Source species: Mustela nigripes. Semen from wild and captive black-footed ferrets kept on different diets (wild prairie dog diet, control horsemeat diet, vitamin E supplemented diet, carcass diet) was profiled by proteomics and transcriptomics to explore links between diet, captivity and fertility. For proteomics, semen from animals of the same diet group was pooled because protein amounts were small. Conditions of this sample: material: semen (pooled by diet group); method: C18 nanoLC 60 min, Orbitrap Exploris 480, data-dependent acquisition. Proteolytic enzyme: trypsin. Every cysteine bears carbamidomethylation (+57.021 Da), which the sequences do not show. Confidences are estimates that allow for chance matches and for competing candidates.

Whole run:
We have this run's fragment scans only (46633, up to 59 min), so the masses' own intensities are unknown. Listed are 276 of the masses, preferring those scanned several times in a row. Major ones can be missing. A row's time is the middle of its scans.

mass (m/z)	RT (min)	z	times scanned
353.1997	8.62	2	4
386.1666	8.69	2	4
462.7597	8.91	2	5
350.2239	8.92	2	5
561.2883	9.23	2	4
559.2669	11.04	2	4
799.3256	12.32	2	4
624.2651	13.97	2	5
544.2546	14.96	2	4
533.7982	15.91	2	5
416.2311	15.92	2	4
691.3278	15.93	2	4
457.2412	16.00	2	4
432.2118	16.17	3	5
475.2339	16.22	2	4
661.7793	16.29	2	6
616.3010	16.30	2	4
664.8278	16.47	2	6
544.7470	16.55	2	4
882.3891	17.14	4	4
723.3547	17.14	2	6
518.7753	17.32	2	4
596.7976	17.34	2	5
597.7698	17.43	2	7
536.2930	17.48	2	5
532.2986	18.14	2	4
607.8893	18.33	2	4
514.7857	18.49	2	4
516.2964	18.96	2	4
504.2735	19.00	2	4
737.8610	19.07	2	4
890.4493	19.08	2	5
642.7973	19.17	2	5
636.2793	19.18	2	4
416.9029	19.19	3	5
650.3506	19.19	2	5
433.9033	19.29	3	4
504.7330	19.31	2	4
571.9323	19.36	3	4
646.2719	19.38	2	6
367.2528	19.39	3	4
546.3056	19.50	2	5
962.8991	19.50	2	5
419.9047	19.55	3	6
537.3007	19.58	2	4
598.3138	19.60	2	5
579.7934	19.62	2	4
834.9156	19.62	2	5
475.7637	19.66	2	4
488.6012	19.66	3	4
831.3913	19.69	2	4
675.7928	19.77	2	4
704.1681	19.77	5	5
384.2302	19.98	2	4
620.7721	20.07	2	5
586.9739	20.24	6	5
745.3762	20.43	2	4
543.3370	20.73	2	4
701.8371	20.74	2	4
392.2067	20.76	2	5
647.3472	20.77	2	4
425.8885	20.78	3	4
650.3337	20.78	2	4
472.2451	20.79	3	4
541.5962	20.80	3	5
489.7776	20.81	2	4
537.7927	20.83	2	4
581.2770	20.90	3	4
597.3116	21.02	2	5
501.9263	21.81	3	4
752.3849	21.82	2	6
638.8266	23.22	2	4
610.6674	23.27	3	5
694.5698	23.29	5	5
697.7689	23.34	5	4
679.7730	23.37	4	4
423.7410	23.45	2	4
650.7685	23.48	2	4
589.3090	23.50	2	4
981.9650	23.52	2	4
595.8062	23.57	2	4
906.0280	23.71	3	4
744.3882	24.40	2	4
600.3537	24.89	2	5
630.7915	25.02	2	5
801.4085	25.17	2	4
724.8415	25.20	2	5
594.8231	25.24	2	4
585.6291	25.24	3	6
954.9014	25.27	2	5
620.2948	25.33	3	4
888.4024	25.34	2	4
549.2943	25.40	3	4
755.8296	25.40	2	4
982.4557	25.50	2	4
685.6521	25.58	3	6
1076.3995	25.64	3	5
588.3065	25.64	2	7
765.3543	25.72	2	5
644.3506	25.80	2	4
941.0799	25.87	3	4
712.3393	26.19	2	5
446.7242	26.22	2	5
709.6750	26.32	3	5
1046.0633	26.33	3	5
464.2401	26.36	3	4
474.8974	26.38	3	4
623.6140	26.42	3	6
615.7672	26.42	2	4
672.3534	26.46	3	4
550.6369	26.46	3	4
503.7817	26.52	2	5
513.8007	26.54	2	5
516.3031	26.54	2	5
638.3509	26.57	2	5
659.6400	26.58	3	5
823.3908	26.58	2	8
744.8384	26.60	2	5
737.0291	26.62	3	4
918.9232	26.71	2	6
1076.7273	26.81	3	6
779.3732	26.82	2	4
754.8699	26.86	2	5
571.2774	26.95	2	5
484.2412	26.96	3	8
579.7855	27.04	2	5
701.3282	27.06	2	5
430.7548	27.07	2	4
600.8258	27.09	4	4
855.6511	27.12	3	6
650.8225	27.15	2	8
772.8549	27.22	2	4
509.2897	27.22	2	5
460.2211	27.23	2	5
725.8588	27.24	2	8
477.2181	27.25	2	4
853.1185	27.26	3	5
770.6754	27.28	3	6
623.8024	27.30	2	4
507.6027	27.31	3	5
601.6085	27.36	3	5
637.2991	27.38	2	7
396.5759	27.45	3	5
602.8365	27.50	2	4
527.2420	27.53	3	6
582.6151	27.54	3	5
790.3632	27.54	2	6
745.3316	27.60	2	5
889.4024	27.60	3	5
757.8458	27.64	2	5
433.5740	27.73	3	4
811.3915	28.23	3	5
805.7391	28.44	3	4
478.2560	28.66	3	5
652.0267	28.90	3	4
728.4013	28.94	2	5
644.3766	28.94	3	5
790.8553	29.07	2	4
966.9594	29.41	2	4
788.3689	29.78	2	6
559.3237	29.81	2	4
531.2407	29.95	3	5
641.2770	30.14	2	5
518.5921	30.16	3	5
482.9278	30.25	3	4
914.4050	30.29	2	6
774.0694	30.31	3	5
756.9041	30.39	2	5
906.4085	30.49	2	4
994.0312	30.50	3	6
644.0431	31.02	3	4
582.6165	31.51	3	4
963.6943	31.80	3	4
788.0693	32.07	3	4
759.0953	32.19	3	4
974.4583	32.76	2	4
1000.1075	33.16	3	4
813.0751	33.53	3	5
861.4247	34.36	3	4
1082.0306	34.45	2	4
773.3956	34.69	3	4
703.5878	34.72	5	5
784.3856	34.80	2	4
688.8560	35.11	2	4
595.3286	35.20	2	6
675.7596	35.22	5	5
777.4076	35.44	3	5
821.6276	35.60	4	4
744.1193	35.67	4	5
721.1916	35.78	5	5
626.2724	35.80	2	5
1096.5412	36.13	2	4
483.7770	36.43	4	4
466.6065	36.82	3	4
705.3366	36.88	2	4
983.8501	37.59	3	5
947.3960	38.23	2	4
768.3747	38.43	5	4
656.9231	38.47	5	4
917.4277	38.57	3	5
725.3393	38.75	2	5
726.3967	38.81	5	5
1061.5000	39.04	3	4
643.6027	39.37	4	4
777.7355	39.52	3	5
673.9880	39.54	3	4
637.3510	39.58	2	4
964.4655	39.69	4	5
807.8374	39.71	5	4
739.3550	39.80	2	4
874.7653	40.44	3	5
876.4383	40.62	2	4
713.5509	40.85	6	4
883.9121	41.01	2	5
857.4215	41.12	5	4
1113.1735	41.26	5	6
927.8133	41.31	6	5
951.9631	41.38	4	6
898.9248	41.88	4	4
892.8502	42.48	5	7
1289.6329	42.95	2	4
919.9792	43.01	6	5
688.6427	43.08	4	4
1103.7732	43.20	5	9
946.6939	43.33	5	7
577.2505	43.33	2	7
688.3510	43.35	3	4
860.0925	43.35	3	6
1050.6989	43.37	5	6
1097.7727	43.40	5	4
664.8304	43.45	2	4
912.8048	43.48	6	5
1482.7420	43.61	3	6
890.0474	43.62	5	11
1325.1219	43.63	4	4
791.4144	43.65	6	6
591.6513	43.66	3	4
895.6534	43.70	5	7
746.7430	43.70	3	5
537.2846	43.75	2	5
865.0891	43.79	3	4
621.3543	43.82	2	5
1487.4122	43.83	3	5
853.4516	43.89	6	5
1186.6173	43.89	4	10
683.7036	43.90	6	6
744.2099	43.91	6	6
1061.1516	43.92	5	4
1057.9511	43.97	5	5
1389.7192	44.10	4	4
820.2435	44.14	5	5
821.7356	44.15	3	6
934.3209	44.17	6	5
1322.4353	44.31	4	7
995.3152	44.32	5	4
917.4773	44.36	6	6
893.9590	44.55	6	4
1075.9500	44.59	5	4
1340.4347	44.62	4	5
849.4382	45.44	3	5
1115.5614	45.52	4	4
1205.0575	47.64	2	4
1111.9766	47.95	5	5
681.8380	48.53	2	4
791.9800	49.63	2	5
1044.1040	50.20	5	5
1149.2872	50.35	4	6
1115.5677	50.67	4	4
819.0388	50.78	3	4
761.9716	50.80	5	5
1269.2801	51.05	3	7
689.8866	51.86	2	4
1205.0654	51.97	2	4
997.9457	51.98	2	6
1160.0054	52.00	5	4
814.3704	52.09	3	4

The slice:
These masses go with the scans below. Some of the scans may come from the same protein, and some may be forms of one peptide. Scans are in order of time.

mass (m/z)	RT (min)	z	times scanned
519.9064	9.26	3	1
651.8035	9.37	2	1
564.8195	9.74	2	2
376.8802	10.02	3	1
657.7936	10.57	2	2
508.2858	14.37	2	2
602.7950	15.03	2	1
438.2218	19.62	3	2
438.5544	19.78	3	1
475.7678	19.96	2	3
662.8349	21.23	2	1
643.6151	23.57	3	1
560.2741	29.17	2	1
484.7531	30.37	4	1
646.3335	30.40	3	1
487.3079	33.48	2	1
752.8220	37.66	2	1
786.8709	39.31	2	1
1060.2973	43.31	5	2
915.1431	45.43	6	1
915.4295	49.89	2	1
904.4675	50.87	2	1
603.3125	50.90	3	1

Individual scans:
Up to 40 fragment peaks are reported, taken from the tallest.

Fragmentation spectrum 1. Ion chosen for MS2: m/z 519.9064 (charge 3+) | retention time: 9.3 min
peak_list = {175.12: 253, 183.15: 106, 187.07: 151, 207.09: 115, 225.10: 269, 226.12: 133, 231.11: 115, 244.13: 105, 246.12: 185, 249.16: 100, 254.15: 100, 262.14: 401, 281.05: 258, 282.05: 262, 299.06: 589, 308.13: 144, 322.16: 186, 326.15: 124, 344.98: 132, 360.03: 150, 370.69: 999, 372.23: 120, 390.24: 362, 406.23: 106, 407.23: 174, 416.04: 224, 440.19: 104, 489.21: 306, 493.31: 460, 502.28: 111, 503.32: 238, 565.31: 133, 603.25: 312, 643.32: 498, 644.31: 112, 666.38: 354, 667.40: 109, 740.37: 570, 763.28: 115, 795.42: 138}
Peptide call: HSTYNCEYIKDK (0.99)
From: NAD(P)(+)--arginine ADP-ribosyltransferase (ART1, M3YG52, Mustela putorius)
Matched peaks:
207.09: b2-H2O
225.10: b2
244.13: y2-H2O
262.14: y2
308.13: b3-H2O
326.15: b3
372.23: y3-H2O
390.24: y3
489.21: b4
503.32: y4
603.25: b5
666.38: y5
763.28: b6
795.42: y6

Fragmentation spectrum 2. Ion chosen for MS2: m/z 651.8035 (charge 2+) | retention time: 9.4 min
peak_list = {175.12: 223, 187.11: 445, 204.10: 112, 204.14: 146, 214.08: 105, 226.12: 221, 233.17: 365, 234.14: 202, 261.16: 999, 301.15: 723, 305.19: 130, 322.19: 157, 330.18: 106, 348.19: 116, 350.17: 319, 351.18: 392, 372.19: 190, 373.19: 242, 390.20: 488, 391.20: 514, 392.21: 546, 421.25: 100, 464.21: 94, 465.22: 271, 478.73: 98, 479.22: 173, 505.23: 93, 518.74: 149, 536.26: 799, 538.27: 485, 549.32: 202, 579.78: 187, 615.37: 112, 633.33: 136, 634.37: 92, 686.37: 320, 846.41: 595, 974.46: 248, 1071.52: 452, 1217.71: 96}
Peptide call: GSSPQCHQVFR (0.99)
From: NAD(P)(+)--arginine ADP-ribosyltransferase (ART1, M3YG52, Mustela putorius)
Matched peaks:
175.12: y1
204.10: a3
214.08: b3-H2O
322.19: y2
421.25: y3
479.22: y7-NH3++
536.26: y8++
549.32: y4
579.78: y9++
686.37: y5
846.41: y6
974.46: y7
1071.52: y8

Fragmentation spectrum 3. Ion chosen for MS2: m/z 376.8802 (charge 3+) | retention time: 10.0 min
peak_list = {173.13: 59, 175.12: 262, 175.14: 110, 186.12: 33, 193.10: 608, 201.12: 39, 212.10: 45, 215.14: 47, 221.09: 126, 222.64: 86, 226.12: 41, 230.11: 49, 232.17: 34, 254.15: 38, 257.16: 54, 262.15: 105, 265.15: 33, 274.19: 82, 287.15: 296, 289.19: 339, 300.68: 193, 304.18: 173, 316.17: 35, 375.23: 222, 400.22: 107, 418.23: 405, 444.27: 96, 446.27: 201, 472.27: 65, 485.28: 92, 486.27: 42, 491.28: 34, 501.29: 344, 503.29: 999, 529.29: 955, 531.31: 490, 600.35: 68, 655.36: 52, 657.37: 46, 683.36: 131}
Peptide call: FRPAGPGATVR (0.99)
From: NAD(P)(+)--arginine ADP-ribosyltransferase (ART1, M3YG52, Mustela putorius)
Matched peaks:
173.13: TV-CO internal
175.12: y1
201.12: TV internal
212.10: GPG internal
226.12: PAG internal
230.11: GAT internal
257.16: y2-NH3
265.15: b5++
274.19: y2
287.15: b2-NH3
300.68: y6++
304.18: b2
375.23: y3
444.27: a4
446.27: y4
472.27: b4
485.28: y5-H2O
491.28: y10++
501.29: a5
503.29: y5
529.29: b5
600.35: y6
655.36: a7
657.37: y7
683.36: b7

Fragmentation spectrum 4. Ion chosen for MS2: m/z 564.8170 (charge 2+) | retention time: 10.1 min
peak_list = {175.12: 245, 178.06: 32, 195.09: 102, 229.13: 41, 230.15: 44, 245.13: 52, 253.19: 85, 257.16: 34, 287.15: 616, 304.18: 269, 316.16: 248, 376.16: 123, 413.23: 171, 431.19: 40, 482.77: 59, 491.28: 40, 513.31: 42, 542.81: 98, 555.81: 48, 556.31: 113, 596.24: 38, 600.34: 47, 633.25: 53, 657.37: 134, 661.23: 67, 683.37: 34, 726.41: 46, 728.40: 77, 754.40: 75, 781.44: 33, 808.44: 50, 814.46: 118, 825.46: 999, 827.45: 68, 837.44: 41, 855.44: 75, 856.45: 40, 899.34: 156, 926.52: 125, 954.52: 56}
Same neutral mass as scan 3, in a different charge state and at about the same time. Shared peaks include scan 3's b2, b7, y1, y6, y7 and y10++.
Peptide call: FRPAGPGATVR (0.99)
From: NAD(P)(+)--arginine ADP-ribosyltransferase (ART1, M3YG52, Mustela putorius)
Matched peaks:
175.12: y1
257.16: y2-NH3
287.15: b2-NH3
304.18: b2
413.23: y9++
482.77: y10-NH3++
491.28: y10++
555.81: parent-H2O++
556.31: parent-NH3++
600.34: y6
657.37: y7
683.37: b7
726.41: a8
728.40: y8
754.40: b8
808.44: y9-NH3
825.46: y9
827.45: a9
837.44: b9-H2O
855.44: b9
926.52: a10
954.52: b10

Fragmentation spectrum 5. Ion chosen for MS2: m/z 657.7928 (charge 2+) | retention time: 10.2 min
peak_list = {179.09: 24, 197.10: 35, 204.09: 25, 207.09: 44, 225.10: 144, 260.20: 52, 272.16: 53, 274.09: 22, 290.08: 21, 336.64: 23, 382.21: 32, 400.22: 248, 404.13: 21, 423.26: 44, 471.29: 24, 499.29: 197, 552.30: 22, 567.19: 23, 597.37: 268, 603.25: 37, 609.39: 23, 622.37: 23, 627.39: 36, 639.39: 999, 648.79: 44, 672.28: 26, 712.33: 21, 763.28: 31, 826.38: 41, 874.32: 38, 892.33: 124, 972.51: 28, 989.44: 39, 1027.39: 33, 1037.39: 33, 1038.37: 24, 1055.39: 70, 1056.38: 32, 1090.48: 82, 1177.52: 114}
Against scan 1, this peptide measures about 243.13 Da lighter. Recurring here: scan 1's b2, b5 and b6. Moved by the same mass: scan 1's y4 to 260.20 (y2 here), y5 to 423.26 (y3 here), y6 to 552.30 (y4 here).
Peptide call: HSTYNCEYIK (0.99)
From: NAD(P)(+)--arginine ADP-ribosyltransferase (ART1, M3YG52, Mustela putorius)
Matched peaks:
197.10: a2
207.09: b2-H2O
225.10: b2
260.20: y2
404.13: NCE internal
423.26: y3
552.30: y4
567.19: YNCE internal
603.25: b5
648.79: parent-H2O++
712.33: y5
763.28: b6
826.38: y6
874.32: b7-H2O
892.33: b7
989.44: y7
1027.39: a8
1037.39: b8-H2O
1038.37: b8-NH3
1055.39: b8
1090.48: y8
1177.52: y9

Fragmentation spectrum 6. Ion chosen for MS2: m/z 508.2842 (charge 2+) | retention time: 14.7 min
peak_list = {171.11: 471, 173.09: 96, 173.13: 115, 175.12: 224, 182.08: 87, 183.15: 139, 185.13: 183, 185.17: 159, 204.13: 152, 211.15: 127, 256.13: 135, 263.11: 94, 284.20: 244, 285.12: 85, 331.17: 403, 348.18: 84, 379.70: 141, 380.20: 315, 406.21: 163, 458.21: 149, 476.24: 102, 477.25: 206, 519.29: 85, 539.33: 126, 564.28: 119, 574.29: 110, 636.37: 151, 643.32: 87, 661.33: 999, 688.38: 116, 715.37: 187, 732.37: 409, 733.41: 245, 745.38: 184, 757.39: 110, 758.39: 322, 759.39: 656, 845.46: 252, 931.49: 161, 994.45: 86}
Peptide call: AVIAPSAMAGK (0.99)
From: NADH dehydrogenase [ubiquinone] 1 beta subcomplex subunit 11, mitochondrial (NDUFB11, M3YNV9, Mustela putorius)
Matched peaks:
171.11: b2
185.13: IA internal
204.13: y2
256.13: APS internal
284.20: b3
331.17: y7++
406.21: y4
458.21: PSAMA internal
477.25: y5
539.33: b6
564.28: y6
643.32: y7-H2O
661.33: y7
732.37: y8
845.46: y9

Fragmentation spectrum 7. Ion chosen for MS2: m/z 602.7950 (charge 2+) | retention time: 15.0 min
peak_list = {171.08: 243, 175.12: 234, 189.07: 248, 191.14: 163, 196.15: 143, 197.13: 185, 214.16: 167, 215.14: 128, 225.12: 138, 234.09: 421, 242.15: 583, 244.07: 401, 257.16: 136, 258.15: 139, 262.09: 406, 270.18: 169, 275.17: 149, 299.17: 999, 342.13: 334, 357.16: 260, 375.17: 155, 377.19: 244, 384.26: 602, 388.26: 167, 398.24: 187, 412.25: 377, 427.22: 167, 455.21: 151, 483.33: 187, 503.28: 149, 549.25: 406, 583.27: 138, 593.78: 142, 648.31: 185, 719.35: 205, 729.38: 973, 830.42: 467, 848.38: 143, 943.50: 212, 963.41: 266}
Peptide call: CTLTPEDIQK (0.99)
From: Histone H2B subacrosomal variant-like (LOC101672279, A0A8U0N2F6, Mustela putorius)
Matched peaks:
234.09: a2
244.07: b2-H2O
257.16: y2-H2O
258.15: y2-NH3
262.09: b2
275.17: y2
342.13: PED internal
357.16: b3-H2O
375.17: b3
388.26: y3
455.21: PEDI internal
503.28: y4
583.27: PEDIQ internal
593.78: parent-H2O++
729.38: y6
830.42: y7
943.50: y8

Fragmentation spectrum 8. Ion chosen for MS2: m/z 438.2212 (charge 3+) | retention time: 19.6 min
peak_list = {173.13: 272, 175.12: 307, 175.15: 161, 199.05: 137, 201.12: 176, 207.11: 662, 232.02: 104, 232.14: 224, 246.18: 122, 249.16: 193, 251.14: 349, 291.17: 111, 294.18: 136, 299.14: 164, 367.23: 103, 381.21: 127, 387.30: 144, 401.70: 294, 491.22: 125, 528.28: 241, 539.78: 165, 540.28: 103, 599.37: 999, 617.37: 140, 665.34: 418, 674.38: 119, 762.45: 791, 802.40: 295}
Peptide call: AYYLHHFSFK (0.99)
From: NAD(P)(+)--arginine ADP-ribosyltransferase (ART1, M3YG52, Mustela putorius)
Matched peaks:
207.11: a2
294.18: y2
381.21: y3
401.70: y6++
528.28: y4
539.78: y8++
665.34: y5
802.40: y6

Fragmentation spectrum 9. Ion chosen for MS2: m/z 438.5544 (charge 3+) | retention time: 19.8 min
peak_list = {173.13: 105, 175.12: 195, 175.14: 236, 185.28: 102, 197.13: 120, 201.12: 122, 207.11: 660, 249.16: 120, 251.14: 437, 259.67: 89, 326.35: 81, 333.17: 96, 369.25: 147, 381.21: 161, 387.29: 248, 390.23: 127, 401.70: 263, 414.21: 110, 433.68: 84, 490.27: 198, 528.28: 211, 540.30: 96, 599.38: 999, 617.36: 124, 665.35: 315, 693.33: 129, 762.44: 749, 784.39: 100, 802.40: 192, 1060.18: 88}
Peptide call: AYYLHHFSFK picked at isotope +1 (0.85)
From: NAD(P)(+)--arginine ADP-ribosyltransferase (ART1, M3YG52, Mustela putorius)
Matched peaks:
207.11: a2
333.17: y5++
381.21: y3
401.70: y6++
528.28: y4
665.35: y5
784.39: y6-H2O
802.40: y6

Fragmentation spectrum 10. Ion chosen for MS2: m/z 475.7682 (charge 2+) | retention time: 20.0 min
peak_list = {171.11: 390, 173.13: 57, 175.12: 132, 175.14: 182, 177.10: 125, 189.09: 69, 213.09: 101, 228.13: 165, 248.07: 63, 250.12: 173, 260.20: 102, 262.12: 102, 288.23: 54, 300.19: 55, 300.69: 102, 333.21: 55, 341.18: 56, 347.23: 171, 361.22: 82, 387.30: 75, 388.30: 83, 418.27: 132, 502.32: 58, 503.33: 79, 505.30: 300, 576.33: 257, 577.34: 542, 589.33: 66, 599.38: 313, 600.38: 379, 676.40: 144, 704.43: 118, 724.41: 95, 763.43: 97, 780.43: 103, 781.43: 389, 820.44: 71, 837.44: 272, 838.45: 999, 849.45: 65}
Peptide call: LGGFASASLK (0.99)
From: NAD(P)(+)--arginine ADP-ribosyltransferase (ART1, M3YG52, Mustela putorius)
Matched peaks:
171.11: b2
228.13: b3
260.20: y2
262.12: GGF internal
347.23: y3
418.27: y4
505.30: y5
576.33: y6
780.43: y8
837.44: y9

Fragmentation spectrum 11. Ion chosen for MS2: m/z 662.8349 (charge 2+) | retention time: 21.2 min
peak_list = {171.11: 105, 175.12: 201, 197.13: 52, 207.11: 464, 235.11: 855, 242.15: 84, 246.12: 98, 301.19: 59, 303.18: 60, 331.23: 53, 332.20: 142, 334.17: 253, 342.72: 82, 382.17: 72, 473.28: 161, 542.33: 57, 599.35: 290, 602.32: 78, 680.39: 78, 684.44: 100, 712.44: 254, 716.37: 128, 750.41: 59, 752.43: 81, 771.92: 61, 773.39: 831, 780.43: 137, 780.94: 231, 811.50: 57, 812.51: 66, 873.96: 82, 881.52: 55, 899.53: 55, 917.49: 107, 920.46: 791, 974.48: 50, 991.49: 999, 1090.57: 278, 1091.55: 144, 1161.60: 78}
Peptide call: YAVAFGNEAVQR (0.99)
From: Histone H2B subacrosomal variant-like (LOC101672279, A0A8U0N2F6, Mustela putorius)
Matched peaks:
171.11: AV internal
175.12: y1
207.11: a2
235.11: b2
242.15: AVA internal
303.18: y2
334.17: b3
473.28: y4
602.32: y5
716.37: y6
773.39: y7
920.46: y8
974.48: y9-NH3
991.49: y9
1090.57: y10
1161.60: y11

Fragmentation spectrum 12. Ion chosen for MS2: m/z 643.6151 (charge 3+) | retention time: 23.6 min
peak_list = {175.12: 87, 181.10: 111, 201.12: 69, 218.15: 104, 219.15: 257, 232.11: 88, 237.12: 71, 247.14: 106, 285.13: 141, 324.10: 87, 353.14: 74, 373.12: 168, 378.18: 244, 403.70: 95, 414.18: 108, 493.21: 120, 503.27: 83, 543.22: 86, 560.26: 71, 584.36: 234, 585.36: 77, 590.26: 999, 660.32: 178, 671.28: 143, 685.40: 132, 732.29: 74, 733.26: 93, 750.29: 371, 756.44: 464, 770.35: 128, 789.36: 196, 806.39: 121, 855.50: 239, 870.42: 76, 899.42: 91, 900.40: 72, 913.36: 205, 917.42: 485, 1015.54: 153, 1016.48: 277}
Peptide call: FVFHEEQVYCPDCAK (0.99)
From: Four and a half LIM domains protein 1 (FHL1, M3XSB1, Mustela putorius)
Matched peaks:
201.12: y2-NH3
218.15: y2
219.15: a2
247.14: b2
285.13: FH internal
324.10: YC internal
373.12: CPD internal
378.18: y3
414.18: FHE internal
493.21: y4
543.22: FHEE internal
590.26: y5
660.32: b5
732.29: y6-H2O
733.26: y6-NH3
750.29: y6
789.36: b6
899.42: b7-H2O
900.40: b7-NH3
913.36: y7
917.42: b7
1016.48: b8
Apparently also in the isolation window: TGLCVATPAQIR (2+, m/z 643.85): y1 175.12, y6 685.40, y7 756.44, y8 855.50, y9 1015.54

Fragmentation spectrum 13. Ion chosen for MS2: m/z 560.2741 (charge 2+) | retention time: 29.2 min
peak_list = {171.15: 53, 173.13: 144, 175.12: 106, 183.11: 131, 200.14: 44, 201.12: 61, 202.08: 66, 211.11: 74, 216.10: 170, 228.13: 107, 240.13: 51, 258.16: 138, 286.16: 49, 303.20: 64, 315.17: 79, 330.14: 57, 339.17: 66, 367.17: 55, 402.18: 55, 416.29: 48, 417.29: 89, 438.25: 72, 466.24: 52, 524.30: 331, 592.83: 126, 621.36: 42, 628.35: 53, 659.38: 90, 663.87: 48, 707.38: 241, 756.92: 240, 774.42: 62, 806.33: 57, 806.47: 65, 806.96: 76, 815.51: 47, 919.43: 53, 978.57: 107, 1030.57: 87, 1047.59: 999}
Peptide call: SIISAWDDGR (0.90)
From: Cilia- and flagella-associated protein 52 (CFAP52, M3Y8T7, Mustela putorius)
Matched peaks:
173.13: a2
175.12: y1
183.11: b2-H2O
201.12: b2
330.14: y3-NH3
806.33: y7
919.43: y8

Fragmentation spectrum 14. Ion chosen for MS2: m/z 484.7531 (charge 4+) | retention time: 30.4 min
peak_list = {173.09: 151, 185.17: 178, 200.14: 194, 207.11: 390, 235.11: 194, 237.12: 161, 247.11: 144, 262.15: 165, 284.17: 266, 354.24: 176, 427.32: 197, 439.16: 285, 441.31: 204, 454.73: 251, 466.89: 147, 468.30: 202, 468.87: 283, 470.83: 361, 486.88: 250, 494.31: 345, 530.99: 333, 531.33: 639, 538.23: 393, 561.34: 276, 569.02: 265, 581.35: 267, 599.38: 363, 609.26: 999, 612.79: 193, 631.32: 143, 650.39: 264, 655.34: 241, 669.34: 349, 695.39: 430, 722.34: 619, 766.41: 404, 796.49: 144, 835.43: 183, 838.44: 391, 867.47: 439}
Peptide call: DEHGVALLAYTANSPLHK (0.99)
From: NAD(P)(+)--arginine ADP-ribosyltransferase (ART1, M3YG52, Mustela putorius)
Matched peaks:
284.17: y2
439.16: b4
494.31: y4
538.23: b5
581.35: y5
609.26: b6
695.39: y6
722.34: b7
766.41: y7
835.43: b8
867.47: y8

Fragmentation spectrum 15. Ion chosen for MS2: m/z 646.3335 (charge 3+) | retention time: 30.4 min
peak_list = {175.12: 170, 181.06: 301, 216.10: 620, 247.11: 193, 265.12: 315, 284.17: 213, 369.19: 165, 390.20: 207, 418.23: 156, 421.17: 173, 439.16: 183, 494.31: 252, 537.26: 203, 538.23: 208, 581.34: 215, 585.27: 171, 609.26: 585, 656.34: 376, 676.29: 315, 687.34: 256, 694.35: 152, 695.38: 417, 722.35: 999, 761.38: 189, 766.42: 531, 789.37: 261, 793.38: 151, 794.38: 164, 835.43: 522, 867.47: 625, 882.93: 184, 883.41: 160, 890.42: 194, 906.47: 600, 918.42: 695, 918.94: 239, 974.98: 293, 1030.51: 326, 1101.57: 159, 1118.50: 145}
Peptide call: DEHGVALLAYTANSPLHK picked at isotope +1 (0.99)
From: NAD(P)(+)--arginine ADP-ribosyltransferase (ART1, M3YG52, Mustela putorius)
Matched peaks:
247.11: YT-H2O internal
265.12: YT internal
284.17: y2
439.16: b4
494.31: y4
538.23: b5
581.34: y5
609.26: b6
694.35: a7
695.38: y6
722.35: b7
766.42: y7
835.43: b8
867.47: y8
906.47: b9
1101.57: y10

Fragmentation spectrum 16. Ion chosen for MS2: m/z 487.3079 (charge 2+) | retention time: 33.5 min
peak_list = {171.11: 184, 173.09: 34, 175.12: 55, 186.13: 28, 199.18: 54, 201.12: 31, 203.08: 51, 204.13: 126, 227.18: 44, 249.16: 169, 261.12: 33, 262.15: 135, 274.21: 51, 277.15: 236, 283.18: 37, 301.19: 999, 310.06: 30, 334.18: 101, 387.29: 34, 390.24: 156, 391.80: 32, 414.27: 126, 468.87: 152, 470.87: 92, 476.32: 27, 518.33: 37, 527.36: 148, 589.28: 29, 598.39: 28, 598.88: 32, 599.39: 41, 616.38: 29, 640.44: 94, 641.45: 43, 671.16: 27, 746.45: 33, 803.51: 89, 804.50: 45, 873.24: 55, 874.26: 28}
Peptide call: AVYLLLPGK (0.99)
From: Histone H2B subacrosomal variant-like (LOC101672279, A0A8U0N2F6, Mustela putorius)
Matched peaks:
171.11: b2
186.13: y2-H2O
199.18: LL-CO internal
204.13: y2
227.18: LL internal
249.16: YL-CO internal
277.15: YL internal
283.18: y3-H2O
301.19: y3
334.18: b3
390.24: YLL internal
414.27: y4
527.36: y5
640.44: y6
803.51: y7

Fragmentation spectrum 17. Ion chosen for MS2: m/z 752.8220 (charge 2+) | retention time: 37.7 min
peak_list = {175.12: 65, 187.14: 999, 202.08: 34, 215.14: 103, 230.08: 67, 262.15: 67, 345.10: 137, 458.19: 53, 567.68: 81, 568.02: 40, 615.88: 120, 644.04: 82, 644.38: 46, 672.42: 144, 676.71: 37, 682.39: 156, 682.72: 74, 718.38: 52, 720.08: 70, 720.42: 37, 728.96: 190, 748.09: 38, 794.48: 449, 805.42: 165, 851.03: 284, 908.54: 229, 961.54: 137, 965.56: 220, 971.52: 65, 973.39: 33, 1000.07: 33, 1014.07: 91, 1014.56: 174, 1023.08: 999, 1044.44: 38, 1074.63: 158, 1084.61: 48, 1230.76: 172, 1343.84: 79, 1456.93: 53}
Peptide call: ISMEACSLMCFR (0.90)
From: Histone H2B subacrosomal variant-like (LOC101672279, A0A8U0N2F6, Mustela putorius)
Matched peaks:
175.12: y1
973.39: y7
1044.44: y8

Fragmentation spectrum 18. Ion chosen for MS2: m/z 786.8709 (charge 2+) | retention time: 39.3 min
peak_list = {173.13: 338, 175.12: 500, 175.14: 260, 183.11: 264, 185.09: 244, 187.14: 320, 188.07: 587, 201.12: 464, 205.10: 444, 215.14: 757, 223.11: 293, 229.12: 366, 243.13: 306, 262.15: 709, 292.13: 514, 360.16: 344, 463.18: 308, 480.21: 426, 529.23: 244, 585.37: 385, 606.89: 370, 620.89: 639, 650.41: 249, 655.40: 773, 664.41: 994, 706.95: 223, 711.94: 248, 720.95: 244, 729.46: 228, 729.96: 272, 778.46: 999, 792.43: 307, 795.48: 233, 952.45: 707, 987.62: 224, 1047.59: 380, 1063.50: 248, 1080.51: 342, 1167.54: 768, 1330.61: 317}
Peptide call: ELYSQCFDELIR (0.99)
From: Axonemal dynein light intermediate polypeptide 1 (DNALI1, M3YTE5, Mustela putorius)
Matched peaks:
175.12: y1
215.14: a2
243.13: b2
792.43: y6
952.45: y7
1063.50: y8-NH3
1080.51: y8
1167.54: y9
1330.61: y10

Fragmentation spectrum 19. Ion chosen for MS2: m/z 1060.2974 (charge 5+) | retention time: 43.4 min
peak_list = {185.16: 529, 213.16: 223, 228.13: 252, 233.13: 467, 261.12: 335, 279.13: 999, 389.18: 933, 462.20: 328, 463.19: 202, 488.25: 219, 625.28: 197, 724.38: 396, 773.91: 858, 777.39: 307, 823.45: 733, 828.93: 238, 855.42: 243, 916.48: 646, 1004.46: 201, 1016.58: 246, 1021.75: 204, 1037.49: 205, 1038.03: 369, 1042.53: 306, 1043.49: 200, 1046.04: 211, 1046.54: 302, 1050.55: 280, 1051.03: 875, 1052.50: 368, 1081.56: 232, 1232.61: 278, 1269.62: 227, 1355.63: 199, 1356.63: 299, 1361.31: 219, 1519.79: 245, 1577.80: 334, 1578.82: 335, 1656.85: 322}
Peptide call: none found

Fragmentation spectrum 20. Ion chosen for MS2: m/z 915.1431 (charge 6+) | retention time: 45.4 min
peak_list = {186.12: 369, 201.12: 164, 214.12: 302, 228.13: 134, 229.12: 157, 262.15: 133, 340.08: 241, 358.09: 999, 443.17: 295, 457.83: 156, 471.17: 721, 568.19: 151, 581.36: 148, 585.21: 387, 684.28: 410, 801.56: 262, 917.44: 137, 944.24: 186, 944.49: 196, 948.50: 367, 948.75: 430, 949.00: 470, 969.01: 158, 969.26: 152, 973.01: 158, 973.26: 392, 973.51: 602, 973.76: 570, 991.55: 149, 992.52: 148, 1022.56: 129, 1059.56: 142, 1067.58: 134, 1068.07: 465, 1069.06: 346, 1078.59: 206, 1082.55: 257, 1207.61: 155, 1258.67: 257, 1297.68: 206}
Peptide call: unassigned

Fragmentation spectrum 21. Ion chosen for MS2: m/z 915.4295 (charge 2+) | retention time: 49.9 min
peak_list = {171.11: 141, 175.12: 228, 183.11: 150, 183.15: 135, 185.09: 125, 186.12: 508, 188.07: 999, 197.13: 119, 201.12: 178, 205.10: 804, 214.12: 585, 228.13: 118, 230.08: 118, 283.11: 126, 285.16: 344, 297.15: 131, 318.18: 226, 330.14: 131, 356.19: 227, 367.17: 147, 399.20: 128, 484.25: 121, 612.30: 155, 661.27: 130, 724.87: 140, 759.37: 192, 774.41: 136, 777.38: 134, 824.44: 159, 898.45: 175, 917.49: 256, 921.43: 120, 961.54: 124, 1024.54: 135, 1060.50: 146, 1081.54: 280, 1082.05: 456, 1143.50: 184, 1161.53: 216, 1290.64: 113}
Peptide call: NVAAQQFGEDTFFGIW (0.99)
From: NAD(P)(+)--arginine ADP-ribosyltransferase (ART1, M3YG52, Mustela putorius)
Matched peaks:
186.12: a2
205.10: y1
214.12: b2
285.16: b3
318.18: y2
356.19: b4
399.20: AAQQ internal
484.25: b5
612.30: b6
759.37: b7
1143.50: b11-H2O
1161.53: b11

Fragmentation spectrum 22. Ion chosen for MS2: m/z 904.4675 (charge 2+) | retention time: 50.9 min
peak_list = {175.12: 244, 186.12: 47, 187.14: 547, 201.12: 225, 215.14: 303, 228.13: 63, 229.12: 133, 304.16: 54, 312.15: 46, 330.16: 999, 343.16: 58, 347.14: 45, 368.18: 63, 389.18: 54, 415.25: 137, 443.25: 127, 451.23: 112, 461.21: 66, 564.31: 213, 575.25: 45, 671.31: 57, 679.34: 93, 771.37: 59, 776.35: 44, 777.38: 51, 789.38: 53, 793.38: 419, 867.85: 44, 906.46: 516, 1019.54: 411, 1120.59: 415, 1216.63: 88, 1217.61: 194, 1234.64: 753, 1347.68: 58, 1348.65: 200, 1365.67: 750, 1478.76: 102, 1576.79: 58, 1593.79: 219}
Peptide call: TLDIMNTLINDIFER (0.99)
From: Histone H2B subacrosomal variant-like (LOC101672279, A0A8U0N2F6, Mustela putorius)
Matched peaks:
175.12: y1
187.14: a2
201.12: LD-CO internal
215.14: b2
228.13: IN internal
229.12: LD internal
304.16: y2
312.15: b3-H2O
330.16: b3
343.16: IND internal
347.14: MNT internal
415.25: a4
443.25: b4
451.23: y3
564.31: y4
679.34: y5
776.35: y6-NH3
789.38: b7
793.38: y6
906.46: y7
1019.54: y8
1120.59: y9
1216.63: y10-H2O
1217.61: y10-NH3
1234.64: y10
1348.65: y11-NH3
1365.67: y11
1478.76: y12
1593.79: y13

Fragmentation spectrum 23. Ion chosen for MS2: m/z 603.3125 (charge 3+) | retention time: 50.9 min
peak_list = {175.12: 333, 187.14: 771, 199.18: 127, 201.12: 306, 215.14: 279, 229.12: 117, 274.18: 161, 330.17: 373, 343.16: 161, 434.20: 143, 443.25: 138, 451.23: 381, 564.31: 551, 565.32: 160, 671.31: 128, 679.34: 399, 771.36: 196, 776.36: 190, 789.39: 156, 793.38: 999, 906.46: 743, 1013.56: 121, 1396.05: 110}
The same neutral mass as scan 22, at another charge and at about the same time. Recurring here: scan 22's b4, b7, y1, y3, y4, y5, y6 and y7.
Peptide call: TLDIMNTLINDIFER (0.99)
From: Histone H2B subacrosomal variant-like (LOC101672279, A0A8U0N2F6, Mustela putorius)
Matched peaks:
175.12: y1
187.14: a2
201.12: LD-CO internal
215.14: b2
229.12: LD internal
330.17: b3
343.16: IND internal
434.20: y3-NH3
443.25: b4
451.23: y3
564.31: y4
671.31: b6-NH3
679.34: y5
771.36: b7-H2O
776.36: y6-NH3
789.39: b7
793.38: y6
906.46: y7

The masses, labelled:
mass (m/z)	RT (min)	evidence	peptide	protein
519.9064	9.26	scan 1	HSTYNCEYIKDK	ART1
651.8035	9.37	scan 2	GSSPQCHQVFR	ART1
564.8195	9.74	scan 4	FRPAGPGATVR	ART1
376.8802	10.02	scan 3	FRPAGPGATVR	ART1
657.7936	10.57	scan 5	HSTYNCEYIK	ART1
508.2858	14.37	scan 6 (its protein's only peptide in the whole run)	AVIAPSAMAGK	NDUFB11 (rests on one peptide)
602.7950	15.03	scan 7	CTLTPEDIQK	Histone H2B subacrosomal variant-like (A0A8U0N2F6)
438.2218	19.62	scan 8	AYYLHHFSFK	ART1
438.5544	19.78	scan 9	AYYLHHFSFK picked at isotope +1	ART1
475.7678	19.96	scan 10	LGGFASASLK	ART1
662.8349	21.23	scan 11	YAVAFGNEAVQR	Histone H2B subacrosomal variant-like (A0A8U0N2F6)
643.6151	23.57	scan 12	FVFHEEQVYCPDCAK	FHL1
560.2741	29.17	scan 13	SIISAWDDGR	CFAP52
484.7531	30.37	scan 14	DEHGVALLAYTANSPLHK	ART1
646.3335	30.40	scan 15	DEHGVALLAYTANSPLHK picked at isotope +1	ART1
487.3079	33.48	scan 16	AVYLLLPGK	Histone H2B subacrosomal variant-like (A0A8U0N2F6)
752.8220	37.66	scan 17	ISMEACSLMCFR	Histone H2B subacrosomal variant-like (A0A8U0N2F6)
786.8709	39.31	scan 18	ELYSQCFDELIR	DNALI1
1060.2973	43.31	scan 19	unknown	-
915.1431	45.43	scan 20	unknown	-
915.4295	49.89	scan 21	NVAAQQFGEDTFFGIW	ART1
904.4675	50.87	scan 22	TLDIMNTLINDIFER	Histone H2B subacrosomal variant-like (A0A8U0N2F6)
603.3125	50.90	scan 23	TLDIMNTLINDIFER	Histone H2B subacrosomal variant-like (A0A8U0N2F6)

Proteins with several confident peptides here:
- Scans 1, 2, 3, 4, 5, 8, 9, 10, 14, 15 and 21: 8 peptides of NAD(P)(+)--arginine ADP-ribosyltransferase (ART1, M3YG52, Mustela putorius). These scans cover residues 112-129, 143-152, 168-178, 185-221 and 271-282 of its 320 residues.
- Scans 7, 11, 16, 17, 22 and 23: 5 peptides of Histone H2B subacrosomal variant-like (LOC101672279, A0A8U0N2F6, Mustela putorius). These scans cover residues 56-82, 85-103 and 107-118 of its 122 residues.